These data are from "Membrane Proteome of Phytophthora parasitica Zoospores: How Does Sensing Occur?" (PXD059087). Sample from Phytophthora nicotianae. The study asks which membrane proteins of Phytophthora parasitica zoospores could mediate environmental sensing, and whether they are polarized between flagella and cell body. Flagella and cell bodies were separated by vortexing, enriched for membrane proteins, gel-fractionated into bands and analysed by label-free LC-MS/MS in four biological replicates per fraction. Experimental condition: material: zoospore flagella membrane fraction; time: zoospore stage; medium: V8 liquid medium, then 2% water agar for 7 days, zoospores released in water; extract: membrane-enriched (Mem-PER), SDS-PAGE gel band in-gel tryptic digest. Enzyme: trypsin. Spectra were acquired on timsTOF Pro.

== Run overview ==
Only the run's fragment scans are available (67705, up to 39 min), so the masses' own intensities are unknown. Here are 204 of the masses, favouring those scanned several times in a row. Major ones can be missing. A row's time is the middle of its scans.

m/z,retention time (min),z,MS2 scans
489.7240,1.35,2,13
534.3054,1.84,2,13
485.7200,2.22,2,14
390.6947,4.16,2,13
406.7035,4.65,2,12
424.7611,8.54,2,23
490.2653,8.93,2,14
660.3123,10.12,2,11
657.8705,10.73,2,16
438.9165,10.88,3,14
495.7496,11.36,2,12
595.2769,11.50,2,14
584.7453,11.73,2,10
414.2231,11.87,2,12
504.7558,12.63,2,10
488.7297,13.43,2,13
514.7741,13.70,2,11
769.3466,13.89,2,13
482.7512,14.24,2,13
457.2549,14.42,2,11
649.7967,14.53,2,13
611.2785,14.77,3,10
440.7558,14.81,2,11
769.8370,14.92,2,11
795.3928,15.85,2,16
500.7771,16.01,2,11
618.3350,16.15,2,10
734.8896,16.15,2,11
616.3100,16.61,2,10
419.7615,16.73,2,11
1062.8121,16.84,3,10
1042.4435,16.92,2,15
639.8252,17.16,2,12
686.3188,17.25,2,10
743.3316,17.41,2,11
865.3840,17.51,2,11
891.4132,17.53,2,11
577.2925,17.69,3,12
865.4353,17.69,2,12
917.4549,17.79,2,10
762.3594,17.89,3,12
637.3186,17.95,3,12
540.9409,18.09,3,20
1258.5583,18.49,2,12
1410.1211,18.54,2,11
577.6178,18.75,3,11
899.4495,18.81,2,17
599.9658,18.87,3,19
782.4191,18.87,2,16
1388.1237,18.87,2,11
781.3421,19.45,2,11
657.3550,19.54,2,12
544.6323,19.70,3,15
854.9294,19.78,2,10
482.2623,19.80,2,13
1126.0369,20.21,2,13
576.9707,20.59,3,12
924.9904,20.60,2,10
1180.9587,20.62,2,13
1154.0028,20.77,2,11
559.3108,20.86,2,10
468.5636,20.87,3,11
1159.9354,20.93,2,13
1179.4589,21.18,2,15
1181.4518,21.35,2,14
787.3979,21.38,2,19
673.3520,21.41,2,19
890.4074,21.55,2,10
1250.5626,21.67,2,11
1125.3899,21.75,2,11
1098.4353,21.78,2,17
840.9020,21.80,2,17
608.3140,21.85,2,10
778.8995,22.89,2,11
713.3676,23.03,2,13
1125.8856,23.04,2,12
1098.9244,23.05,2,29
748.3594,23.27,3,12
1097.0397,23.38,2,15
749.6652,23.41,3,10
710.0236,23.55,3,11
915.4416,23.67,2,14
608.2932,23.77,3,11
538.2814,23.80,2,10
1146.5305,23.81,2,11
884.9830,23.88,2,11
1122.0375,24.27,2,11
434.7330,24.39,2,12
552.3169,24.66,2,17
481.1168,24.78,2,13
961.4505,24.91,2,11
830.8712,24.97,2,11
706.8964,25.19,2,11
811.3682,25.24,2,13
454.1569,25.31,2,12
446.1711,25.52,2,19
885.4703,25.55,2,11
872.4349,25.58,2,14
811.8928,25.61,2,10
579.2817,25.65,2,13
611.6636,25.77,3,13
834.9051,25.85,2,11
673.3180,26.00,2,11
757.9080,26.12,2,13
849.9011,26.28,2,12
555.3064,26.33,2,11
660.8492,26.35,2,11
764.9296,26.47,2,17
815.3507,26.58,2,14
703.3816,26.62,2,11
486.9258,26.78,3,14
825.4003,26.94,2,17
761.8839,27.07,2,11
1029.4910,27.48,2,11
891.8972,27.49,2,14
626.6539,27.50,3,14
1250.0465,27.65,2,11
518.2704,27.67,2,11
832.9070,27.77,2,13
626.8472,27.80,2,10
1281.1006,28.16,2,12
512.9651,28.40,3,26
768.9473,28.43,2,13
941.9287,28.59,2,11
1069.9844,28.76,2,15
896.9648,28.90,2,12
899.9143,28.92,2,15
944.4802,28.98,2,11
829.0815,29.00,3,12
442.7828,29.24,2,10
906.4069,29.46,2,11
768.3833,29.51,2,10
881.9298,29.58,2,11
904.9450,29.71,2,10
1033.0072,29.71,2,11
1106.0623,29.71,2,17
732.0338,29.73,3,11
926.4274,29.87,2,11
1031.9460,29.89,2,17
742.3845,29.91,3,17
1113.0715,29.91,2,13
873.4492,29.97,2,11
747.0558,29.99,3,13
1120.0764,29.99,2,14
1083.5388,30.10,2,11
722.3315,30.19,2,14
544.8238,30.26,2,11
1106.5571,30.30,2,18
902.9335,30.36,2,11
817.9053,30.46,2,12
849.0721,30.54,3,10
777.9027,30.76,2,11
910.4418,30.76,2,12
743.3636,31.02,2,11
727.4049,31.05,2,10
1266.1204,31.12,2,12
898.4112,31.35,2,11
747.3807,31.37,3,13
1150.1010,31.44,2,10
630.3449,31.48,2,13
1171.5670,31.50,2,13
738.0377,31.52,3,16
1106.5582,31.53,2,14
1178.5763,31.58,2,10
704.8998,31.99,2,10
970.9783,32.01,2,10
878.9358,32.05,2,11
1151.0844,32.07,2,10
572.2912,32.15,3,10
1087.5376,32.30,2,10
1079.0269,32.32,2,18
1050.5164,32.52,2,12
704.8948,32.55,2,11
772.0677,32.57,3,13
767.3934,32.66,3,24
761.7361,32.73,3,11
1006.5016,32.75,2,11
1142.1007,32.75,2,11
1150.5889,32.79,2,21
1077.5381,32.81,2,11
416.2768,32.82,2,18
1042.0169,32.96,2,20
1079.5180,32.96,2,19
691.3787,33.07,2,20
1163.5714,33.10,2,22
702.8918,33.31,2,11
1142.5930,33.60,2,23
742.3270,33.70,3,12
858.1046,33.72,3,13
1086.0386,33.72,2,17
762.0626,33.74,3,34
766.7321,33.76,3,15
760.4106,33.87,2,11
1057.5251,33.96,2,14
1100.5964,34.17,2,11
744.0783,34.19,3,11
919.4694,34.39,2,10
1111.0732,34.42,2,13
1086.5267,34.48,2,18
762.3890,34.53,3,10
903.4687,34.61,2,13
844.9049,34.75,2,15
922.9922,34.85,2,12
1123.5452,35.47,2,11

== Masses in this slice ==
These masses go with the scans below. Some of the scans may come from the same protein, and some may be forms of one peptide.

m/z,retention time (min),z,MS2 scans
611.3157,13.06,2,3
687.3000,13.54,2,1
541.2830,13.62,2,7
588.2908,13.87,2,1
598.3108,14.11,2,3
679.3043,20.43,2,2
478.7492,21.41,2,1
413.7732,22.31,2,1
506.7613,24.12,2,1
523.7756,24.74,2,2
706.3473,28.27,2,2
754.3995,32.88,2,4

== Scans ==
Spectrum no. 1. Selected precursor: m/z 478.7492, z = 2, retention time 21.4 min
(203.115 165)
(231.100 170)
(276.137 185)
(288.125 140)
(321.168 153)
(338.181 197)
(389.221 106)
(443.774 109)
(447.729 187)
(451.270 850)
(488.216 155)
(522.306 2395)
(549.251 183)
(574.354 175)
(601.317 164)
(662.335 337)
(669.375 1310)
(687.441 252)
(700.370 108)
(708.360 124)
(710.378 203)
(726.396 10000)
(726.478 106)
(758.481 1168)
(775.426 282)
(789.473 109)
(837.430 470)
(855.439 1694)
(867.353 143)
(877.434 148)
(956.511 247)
Proposed peptide: TEGFALYR (confidence 99%)
From: Mitochondrial carrier protein (L917_04482, W2LM33)
Ion assignments: b(2) (231.100); int. GFA (276.137); y(2) (338.181); int. GFAL (389.221); y(3) (451.270); b(5)-18 (488.216); y(4) (522.306); y(5) (669.375); y(6) (726.396); y(7)-18 (837.430); y(7) (855.439)

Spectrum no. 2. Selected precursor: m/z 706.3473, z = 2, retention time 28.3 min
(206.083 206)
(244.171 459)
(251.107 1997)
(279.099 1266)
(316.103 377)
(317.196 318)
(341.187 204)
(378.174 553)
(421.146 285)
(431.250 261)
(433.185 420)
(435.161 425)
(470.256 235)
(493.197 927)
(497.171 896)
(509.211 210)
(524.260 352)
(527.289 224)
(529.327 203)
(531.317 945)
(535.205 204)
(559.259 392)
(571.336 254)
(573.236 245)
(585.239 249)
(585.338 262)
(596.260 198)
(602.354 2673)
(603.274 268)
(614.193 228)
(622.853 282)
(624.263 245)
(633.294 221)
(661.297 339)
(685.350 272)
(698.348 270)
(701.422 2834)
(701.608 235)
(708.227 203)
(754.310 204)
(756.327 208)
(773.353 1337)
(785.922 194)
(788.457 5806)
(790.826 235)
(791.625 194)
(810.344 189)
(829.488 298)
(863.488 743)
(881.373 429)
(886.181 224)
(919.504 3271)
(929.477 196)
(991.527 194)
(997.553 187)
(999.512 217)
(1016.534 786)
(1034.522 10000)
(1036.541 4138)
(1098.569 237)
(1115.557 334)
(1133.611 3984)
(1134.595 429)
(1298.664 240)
Proposed peptide: DYVDMSVAVSTPK (confidence 99%)
From: dihydrolipoyllysine-residue succinyltransferase (L917_15989, W2KHP8)
Ion assignments: y(2) (244.171); a(2) (251.107); b(2) (279.099); b(3) (378.174); b(4) (493.197); int. YVDM (509.211); y(5) (531.317); y(6) (602.354); y(7) (701.422); y(8) (788.457); b(7) (810.344); b(8) (881.373); y(9) (919.504); y(10) (1034.522)

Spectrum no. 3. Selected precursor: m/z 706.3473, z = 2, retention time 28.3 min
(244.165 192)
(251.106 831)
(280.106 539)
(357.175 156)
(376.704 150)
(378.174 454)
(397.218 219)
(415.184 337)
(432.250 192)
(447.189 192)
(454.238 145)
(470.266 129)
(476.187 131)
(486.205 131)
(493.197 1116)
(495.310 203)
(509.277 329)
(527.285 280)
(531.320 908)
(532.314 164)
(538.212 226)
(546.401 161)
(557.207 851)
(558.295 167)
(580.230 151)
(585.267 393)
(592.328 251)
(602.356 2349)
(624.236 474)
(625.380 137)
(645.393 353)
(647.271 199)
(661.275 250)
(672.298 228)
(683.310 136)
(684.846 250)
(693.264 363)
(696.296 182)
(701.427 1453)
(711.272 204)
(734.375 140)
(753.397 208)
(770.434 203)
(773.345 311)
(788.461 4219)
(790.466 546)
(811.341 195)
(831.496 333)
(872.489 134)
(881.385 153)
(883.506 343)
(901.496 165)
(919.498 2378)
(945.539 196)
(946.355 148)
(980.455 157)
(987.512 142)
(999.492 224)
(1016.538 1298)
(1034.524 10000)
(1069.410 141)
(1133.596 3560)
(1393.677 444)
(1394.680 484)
The same precursor as scan 2 and at about the same time. Shared peaks include scan 2's b(8), y(2), y(5), y(6), y(7), y(8), y(9) and y(10).
Proposed peptide: DYVDMSVAVSTPK (confidence 99%)
From: dihydrolipoyllysine-residue succinyltransferase (L917_15989, W2KHP8)
Ion assignments: y(2) (244.165); a(2) (251.106); b(3) (378.174); y(4) (432.250); b(4) (493.197); y(5) (531.320); y(11)-18^2 (558.295); y(6) (602.356); b(5) (624.236); b(6)-18 (693.264); y(7) (701.427); b(6) (711.272); y(8) (788.461); b(8) (881.385); y(9)-18 (901.496); y(9) (919.498); b(9) (980.455); y(10) (1034.524); y(11) (1133.596)

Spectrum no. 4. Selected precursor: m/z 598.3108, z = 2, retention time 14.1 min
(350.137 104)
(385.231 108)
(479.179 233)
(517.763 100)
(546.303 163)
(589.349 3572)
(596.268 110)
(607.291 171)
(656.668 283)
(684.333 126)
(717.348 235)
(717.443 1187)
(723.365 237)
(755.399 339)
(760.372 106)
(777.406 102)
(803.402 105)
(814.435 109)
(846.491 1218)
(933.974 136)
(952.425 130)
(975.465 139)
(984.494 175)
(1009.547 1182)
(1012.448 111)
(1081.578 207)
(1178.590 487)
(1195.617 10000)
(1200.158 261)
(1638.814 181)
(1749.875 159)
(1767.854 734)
Proposed peptide: DAYEKPVFAR (confidence 99%)
From: Mitochondrial carrier protein (L917_04482, W2LM33)
Ion assignments: b(3) (350.137); b(4) (479.179); y(5) (589.349); y(6) (717.443); b(7) (803.402); y(7) (846.491); y(8) (1009.547); parent (1195.617)

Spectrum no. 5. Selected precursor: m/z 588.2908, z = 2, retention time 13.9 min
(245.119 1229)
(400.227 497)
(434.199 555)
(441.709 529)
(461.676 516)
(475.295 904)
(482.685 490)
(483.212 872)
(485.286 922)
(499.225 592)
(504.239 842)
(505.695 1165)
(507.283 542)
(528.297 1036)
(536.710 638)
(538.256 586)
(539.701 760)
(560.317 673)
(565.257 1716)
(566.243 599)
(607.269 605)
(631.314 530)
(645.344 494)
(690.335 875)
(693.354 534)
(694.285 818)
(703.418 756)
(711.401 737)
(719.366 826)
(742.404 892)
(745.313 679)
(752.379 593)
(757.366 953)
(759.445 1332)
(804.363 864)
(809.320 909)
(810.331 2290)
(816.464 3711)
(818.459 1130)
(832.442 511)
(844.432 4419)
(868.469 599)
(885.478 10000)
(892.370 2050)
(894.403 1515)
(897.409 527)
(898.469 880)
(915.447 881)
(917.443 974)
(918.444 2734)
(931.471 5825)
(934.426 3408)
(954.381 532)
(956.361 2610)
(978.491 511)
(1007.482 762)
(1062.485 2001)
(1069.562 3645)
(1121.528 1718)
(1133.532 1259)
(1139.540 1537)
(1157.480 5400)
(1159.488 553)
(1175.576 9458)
Proposed peptide: IQSRPFDSPE (confidence 99%)
From: Mitochondrial carrier protein (L917_04482, W2LM33)
Ion assignments: b(4) (485.286); b(6)-18 (711.401); b(7) (844.432); b(8) (931.471); y(8) (934.426); y(9) (1062.485); parent (1175.576)

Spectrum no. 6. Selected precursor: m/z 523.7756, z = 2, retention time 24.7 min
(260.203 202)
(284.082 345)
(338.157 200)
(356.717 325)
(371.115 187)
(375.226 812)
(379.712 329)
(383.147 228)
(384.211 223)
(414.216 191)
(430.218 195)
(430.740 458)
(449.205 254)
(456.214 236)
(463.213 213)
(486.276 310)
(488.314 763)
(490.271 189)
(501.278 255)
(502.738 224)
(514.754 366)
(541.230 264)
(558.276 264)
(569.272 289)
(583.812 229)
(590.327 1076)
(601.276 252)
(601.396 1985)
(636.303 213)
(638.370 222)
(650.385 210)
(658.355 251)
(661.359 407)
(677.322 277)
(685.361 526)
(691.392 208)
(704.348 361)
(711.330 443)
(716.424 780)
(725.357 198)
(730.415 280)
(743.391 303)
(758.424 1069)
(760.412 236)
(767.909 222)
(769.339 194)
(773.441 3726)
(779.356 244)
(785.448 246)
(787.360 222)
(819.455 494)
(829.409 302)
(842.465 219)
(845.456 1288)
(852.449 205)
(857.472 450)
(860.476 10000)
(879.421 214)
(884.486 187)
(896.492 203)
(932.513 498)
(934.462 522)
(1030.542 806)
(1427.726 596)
Proposed peptide: GESGDILDLK (confidence 99%)
From: Uncharacterized protein (L914_06265, W2H555)
Ion assignments: y(2) (260.203); y(3) (375.226); y(8)^2 (430.740); y(4) (488.314); b(6)-18 (541.230); y(5) (601.396); y(6) (716.424); b(8)-18 (769.339); y(7) (773.441); b(8) (787.360); y(8)-18 (842.465); y(8) (860.476)

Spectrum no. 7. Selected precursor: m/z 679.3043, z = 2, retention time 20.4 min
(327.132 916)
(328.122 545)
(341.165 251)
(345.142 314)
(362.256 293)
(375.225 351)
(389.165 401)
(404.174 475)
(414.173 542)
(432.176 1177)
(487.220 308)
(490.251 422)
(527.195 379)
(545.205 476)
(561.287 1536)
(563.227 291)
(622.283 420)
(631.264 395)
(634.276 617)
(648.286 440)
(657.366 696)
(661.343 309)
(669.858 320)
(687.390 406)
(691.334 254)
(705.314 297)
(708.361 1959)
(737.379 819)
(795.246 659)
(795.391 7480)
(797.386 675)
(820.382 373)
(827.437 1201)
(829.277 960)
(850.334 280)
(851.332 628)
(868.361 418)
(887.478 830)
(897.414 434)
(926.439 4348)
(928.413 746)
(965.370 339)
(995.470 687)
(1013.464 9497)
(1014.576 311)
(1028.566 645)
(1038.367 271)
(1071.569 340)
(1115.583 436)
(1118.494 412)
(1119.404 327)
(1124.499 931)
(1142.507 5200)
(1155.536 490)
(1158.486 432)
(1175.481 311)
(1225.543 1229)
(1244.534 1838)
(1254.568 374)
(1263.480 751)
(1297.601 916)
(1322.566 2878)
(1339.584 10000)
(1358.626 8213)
Proposed peptide: NTESMSFADVEK (confidence 99%)
From: dihydrolipoyllysine-residue succinyltransferase (L917_15989, W2KHP8)
Ion assignments: b(3)-18 (327.132); b(3) (345.142); y(3) (375.225); b(4) (432.176); y(4) (490.251); b(5)-18 (545.205); y(5) (561.287); y(11)^2 (622.283); y(6)-17 (691.334); y(6) (708.361); y(7) (795.391); b(8)-18 (850.334); b(8)-17 (851.332); b(8) (868.361); y(8) (926.439); b(9)-18 (965.370); y(9)-18 (995.470); y(9) (1013.464); y(10)-18 (1124.499); y(10) (1142.507); y(11)-18 (1225.543)

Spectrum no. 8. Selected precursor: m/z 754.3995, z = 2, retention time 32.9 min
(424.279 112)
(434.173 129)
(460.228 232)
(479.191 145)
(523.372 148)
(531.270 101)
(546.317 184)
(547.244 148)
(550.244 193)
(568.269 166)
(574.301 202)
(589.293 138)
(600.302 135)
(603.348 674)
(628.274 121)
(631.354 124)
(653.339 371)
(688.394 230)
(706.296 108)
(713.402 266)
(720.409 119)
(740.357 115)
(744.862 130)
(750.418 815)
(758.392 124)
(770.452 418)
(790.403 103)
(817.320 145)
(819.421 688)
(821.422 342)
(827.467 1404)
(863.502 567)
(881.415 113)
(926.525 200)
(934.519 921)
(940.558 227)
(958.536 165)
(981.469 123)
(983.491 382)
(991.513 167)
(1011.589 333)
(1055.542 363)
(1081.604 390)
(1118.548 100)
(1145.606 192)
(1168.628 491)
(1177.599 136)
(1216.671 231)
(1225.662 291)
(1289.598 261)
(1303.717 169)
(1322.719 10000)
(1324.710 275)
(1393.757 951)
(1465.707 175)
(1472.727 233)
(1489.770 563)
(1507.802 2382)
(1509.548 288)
Proposed peptide: NAPGSFALFGGSALAK (confidence 99%)
From: Mitochondrial carrier protein (L917_04482, W2LM33)
Ion assignments: y(6) (546.317); y(7) (603.348); b(7)-17 (628.274); y(14)-17^2 (653.339); y(8) (750.418); b(8) (758.392); y(9) (863.502); y(11) (1081.604); y(12) (1168.628); y(13) (1225.662); y(14) (1322.719); y(15) (1393.757); parent (1507.802)

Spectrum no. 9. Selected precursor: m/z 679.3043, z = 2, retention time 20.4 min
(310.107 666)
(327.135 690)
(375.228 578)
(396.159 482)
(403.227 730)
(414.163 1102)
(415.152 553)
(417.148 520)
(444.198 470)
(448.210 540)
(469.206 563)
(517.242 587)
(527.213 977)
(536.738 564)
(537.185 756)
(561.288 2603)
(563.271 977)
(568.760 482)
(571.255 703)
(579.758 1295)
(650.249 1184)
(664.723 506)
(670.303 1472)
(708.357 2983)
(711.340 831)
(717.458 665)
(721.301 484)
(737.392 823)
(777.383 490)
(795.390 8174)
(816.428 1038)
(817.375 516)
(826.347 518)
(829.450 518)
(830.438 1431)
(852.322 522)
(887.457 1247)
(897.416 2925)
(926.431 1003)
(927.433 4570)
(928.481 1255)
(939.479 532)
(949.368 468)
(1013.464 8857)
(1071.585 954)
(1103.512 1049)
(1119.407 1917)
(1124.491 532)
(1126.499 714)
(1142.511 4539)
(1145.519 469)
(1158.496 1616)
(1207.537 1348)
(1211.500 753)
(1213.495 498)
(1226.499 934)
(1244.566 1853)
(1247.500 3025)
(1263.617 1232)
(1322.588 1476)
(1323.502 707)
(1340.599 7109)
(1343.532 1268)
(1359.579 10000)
The same precursor as scan 7 and at about the same time. The peaks in common include that scan's y(3), y(5), y(6), y(7), y(8), y(9) and y(10).
Proposed peptide: NTESMSFADVEK (confidence 99%)
From: dihydrolipoyllysine-residue succinyltransferase (L917_15989, W2KHP8)
Ion assignments: b(3)-18 (327.135); y(3) (375.228); b(4)-18 (414.163); b(4)-17 (415.152); y(5) (561.288); b(6) (650.249); parent-18^2 (670.303); y(6) (708.357); y(7)-18 (777.383); y(7) (795.390); y(8) (926.431); y(9) (1013.464); y(10)-18 (1124.491); y(10) (1142.511); b(11) (1211.500)

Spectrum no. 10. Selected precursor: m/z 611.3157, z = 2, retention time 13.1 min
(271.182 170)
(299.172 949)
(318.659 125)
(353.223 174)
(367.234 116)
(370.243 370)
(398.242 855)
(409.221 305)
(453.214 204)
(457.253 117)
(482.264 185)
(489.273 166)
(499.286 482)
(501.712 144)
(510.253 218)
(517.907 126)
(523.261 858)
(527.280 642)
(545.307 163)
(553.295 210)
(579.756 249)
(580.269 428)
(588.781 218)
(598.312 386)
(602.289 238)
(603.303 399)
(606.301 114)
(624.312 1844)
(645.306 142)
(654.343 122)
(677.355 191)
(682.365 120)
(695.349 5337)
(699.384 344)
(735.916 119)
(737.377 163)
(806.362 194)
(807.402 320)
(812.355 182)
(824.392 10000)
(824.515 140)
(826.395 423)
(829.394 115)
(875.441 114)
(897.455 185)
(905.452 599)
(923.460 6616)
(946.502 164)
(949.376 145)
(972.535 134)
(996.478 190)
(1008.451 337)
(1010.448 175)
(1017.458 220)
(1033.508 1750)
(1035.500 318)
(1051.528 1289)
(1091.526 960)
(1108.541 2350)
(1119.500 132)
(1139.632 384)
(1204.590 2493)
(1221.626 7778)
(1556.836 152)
Proposed peptide: LGQVEATNYAR (confidence 99%)
From: Uncharacterized protein (L914_06265, W2H555)
Ion assignments: b(3) (299.172); a(4) (370.243); b(4) (398.242); y(3) (409.221); a(5) (499.286); b(5)-17 (510.253); y(4) (523.261); b(5) (527.280); y(5)-18 (606.301); y(5) (624.312); y(6) (695.349); y(7) (824.392); y(8)-18 (905.452); y(8) (923.460); y(9)-18 (1033.508); y(9) (1051.528); y(10) (1108.541); parent (1221.626)

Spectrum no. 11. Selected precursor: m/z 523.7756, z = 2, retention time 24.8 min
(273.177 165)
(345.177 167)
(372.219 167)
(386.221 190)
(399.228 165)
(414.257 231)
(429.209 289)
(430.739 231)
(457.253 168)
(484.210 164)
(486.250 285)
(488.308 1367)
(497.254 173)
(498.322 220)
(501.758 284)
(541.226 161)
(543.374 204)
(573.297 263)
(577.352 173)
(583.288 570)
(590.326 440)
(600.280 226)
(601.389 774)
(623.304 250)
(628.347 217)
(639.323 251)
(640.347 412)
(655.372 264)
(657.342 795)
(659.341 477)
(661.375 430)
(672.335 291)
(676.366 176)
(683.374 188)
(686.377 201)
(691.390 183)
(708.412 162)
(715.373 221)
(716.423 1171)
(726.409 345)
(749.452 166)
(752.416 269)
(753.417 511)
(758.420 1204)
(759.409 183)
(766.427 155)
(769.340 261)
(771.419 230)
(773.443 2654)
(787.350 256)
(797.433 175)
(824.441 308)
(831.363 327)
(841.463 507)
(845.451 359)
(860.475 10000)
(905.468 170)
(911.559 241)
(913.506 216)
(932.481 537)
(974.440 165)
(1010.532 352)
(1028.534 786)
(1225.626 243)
The same precursor as scan 6 and at about the same time. Shared peaks include scan 6's b(8), y(4), y(5), y(6), y(7), y(8) and y(8)^2.
Proposed peptide: GESGDILDLK (confidence 99%)
From: Uncharacterized protein (L914_06265, W2H555)
Ion assignments: int. GDIL (399.228); y(8)^2 (430.739); y(9)-18^2 (486.250); y(4) (488.308); b(6)-18 (541.226); y(5) (601.389); y(6) (716.423); b(8)-18 (769.340); y(7) (773.443); b(8) (787.350); y(8) (860.475)

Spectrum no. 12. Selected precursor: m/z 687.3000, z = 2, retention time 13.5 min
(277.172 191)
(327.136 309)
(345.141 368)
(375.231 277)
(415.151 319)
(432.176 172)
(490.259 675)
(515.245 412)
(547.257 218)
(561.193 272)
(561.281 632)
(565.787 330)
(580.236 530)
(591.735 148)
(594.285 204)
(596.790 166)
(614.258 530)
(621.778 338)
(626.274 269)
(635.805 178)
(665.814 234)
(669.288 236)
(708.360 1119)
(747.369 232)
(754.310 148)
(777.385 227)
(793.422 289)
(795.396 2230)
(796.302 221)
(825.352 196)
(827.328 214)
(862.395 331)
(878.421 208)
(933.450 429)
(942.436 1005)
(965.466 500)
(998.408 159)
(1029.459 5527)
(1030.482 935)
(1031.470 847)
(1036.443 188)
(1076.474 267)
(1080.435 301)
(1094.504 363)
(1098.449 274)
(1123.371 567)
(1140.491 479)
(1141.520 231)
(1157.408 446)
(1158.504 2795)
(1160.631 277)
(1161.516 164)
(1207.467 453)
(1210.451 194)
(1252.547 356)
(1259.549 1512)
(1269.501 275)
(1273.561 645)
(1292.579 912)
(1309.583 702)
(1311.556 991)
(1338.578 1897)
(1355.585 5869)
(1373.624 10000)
Compared with scan 7, this peptide measures about 15.99 Da heavier. Shared peaks include that scan's b(3), b(4), y(3), y(4), y(5), y(6) and y(7). Moved by the same mass: scan 7's y(8) to 942.436, y(9) to 1029.459, y(10) to 1158.504.
Proposed peptide: NTESM[Oxidation]SFADVEK (confidence 99%)
From: dihydrolipoyllysine-residue succinyltransferase (L917_15989, W2KHP8)
Ion assignments: b(3)-18 (327.136); b(3) (345.141); y(3) (375.231); b(4)-17 (415.151); b(4) (432.176); y(4) (490.259); y(9)^2 (515.245); b(5)-18 (561.193); y(5) (561.281); y(11)-17^2 (621.778); y(6) (708.360); y(7)-18 (777.385); y(7) (795.396); b(7)-17 (796.302); y(8) (942.436); y(9)-64 (965.466); y(9) (1029.459); b(10)-18 (1080.435); y(10)-64 (1094.504); b(10) (1098.449); y(10)-18 (1140.491); y(10) (1158.504); b(11)-17 (1210.451); y(11) (1259.549)

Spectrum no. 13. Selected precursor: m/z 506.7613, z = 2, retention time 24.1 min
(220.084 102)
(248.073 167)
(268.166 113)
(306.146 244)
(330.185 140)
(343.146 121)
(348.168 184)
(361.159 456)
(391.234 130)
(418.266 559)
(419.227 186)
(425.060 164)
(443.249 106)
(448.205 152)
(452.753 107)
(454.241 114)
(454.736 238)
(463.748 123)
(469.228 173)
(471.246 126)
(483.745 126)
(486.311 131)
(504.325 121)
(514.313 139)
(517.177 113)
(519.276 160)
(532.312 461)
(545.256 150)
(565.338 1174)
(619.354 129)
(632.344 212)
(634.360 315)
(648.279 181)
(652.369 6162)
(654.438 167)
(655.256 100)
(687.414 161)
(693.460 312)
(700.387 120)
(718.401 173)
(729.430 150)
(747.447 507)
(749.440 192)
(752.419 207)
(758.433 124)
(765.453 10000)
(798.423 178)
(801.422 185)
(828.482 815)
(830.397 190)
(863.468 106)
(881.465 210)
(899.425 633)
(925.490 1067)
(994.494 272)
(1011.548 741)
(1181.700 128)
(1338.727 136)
Proposed peptide: SC[Carbamidomethyl]LSFALSK (confidence 99%)
From: Isocitrate dehydrogenase [NADP] (AM587_10009468, A0A0W8E0M7)
Ion assignments: b(2) (248.073); int. SFA (306.146); b(3)-18 (343.146); b(3) (361.159); y(4) (418.266); y(8)-18^2 (454.241); y(8)-17^2 (454.736); y(5) (565.338); y(6)-18 (634.360); b(6)-18 (648.279); y(6) (652.369); y(7)-18 (747.447); y(7) (765.453); y(8) (925.490)

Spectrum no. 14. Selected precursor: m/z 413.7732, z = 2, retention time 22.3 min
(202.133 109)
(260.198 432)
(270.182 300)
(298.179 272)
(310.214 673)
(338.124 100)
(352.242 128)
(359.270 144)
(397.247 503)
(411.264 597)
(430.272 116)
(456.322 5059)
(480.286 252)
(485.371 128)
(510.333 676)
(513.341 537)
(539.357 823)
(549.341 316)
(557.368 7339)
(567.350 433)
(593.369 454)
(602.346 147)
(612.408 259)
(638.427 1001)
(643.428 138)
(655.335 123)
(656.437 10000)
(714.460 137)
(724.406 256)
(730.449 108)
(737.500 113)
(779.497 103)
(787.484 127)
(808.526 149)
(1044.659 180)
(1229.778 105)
Proposed peptide: GLVTPVLK (confidence 99%)
From: dihydrolipoyllysine-residue succinyltransferase (L917_15989, W2KHP8)
Ion assignments: y(2) (260.198); b(3) (270.182); int. VTP (298.179); int. PVL (310.214); y(3) (359.270); int. VTPV (397.247); int. LVTP (411.264); y(4) (456.322); y(5)-18 (539.357); b(6)-18 (549.341); y(5) (557.368); b(6) (567.350); y(6)-18 (638.427); y(6) (656.437)

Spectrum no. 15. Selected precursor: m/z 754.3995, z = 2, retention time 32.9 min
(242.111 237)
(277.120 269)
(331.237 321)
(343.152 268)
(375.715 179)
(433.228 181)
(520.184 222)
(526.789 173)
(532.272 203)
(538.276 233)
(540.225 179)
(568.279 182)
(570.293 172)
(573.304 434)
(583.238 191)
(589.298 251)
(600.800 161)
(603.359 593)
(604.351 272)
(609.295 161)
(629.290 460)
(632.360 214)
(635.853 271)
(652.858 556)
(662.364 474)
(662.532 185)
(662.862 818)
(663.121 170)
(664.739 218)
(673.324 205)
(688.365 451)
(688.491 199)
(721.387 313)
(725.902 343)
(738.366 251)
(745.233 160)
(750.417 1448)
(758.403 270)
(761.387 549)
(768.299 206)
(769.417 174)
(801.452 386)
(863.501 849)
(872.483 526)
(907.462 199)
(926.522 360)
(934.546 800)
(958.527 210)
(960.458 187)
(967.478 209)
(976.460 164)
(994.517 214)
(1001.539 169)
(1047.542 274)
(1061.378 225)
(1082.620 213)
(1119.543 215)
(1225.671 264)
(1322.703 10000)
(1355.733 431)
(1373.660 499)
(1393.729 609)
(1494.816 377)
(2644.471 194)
The same precursor as scan 8 and at about the same time. The peaks in common include scan 8's b(8), y(7), y(8), y(9), y(13), y(14) and y(15).
Proposed peptide: NAPGSFALFGGSALAK (confidence 90%)
From: Mitochondrial carrier protein (L917_04482, W2LM33)
Ion assignments: y(3) (331.237); y(8)^2 (375.715); int. PGSFAL (573.304); y(7) (603.359); y(14)-18^2 (652.858); y(15)-18^2 (688.365); y(8) (750.417); b(8) (758.403); y(9) (863.501); y(10) (934.546); y(13) (1225.671); y(14) (1322.703); y(15) (1393.729)

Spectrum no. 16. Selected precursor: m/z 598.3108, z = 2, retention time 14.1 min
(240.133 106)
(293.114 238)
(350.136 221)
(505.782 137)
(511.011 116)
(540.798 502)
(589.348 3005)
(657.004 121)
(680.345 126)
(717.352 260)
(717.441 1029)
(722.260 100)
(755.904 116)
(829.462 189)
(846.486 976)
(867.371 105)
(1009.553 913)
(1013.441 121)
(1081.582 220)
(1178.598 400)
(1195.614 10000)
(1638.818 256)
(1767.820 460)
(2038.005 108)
The same precursor as scan 4 and at about the same time. Recurring here: scan 4's b(3), y(5), y(6), y(7) and y(8).
Proposed peptide: DAYEKPVFAR (confidence 99%)
From: Mitochondrial carrier protein (L917_04482, W2LM33)
Ion assignments: b(3) (350.136); y(9)^2 (540.798); y(5) (589.348); y(6) (717.441); y(7)-17 (829.462); y(7) (846.486); y(8) (1009.553); parent (1195.614)

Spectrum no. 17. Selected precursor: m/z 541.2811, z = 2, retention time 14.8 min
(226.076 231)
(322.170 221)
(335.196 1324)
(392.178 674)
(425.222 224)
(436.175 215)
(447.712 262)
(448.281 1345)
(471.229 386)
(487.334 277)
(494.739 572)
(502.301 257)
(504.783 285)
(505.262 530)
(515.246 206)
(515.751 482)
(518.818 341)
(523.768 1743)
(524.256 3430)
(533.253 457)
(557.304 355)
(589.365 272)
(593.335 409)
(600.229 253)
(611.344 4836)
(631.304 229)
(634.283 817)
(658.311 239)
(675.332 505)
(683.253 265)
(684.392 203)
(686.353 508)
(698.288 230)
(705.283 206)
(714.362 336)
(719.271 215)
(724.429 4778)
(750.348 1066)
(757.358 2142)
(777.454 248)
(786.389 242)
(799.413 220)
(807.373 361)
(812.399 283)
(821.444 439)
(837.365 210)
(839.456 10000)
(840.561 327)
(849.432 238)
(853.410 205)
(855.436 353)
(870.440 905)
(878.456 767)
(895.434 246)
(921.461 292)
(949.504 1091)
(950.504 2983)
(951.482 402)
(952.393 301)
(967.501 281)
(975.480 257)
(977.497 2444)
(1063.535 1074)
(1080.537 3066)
Proposed peptide: NQDLYLSTK (confidence 99%)
From: Isocitrate dehydrogenase [NADP] (AM587_10009468, A0A0W8E0M7)
Ion assignments: y(3) (335.196); y(4) (448.281); b(4) (471.229); y(5)-18 (593.335); y(5) (611.344); b(5) (634.283); y(6) (724.429); y(7)-18 (821.444); y(7) (839.456); y(8)-18 (949.504); y(8)-17 (950.504); y(8) (967.501)

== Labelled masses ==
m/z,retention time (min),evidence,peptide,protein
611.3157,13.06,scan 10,LGQVEATNYAR,Uncharacterized protein (W2H555)
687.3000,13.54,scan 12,NTESM[Oxidation]SFADVEK,dihydrolipoyllysine-residue succinyltransferase (W2KHP8)
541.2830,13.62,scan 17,NQDLYLSTK,Isocitrate dehydrogenase [NADP] (A0A0W8E0M7)
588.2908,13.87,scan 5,IQSRPFDSPE,Mitochondrial carrier protein (W2LM33)
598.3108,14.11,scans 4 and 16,DAYEKPVFAR,Mitochondrial carrier protein (W2LM33)
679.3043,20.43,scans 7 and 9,NTESMSFADVEK,dihydrolipoyllysine-residue succinyltransferase (W2KHP8)
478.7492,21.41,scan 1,TEGFALYR,Mitochondrial carrier protein (W2LM33)
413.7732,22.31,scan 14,GLVTPVLK,dihydrolipoyllysine-residue succinyltransferase (W2KHP8)
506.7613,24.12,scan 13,SC[Carbamidomethyl]LSFALSK,Isocitrate dehydrogenase [NADP] (A0A0W8E0M7)
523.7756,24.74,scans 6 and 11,GESGDILDLK,Uncharacterized protein (W2H555)
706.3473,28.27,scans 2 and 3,DYVDMSVAVSTPK,dihydrolipoyllysine-residue succinyltransferase (W2KHP8)
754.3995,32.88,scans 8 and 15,NAPGSFALFGGSALAK,Mitochondrial carrier protein (W2LM33)

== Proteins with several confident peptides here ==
- Scans 1, 4, 5, 8, 15 and 16: 4 peptides of Mitochondrial carrier protein (L917_04482, W2LM33). These scans cover residues 64-73, 170-177, 186-201 and 243-252 of its 304 residues.
- Scans 2, 3, 7, 9, 12 and 14: 3 peptides of dihydrolipoyllysine-residue succinyltransferase (L917_15989, W2KHP8). These scans cover residues 399-431 of its 539 residues.
- Scans 6, 10 and 11: 2 peptides of Uncharacterized protein (L914_06265, W2H555). These scans cover residues 69-79 and 113-122 of its 143 residues.
- Scans 13 and 17: 2 peptides of Isocitrate dehydrogenase [NADP] (AM587_10009468, A0A0W8E0M7). These scans cover residues 213-230 of its 427 residues.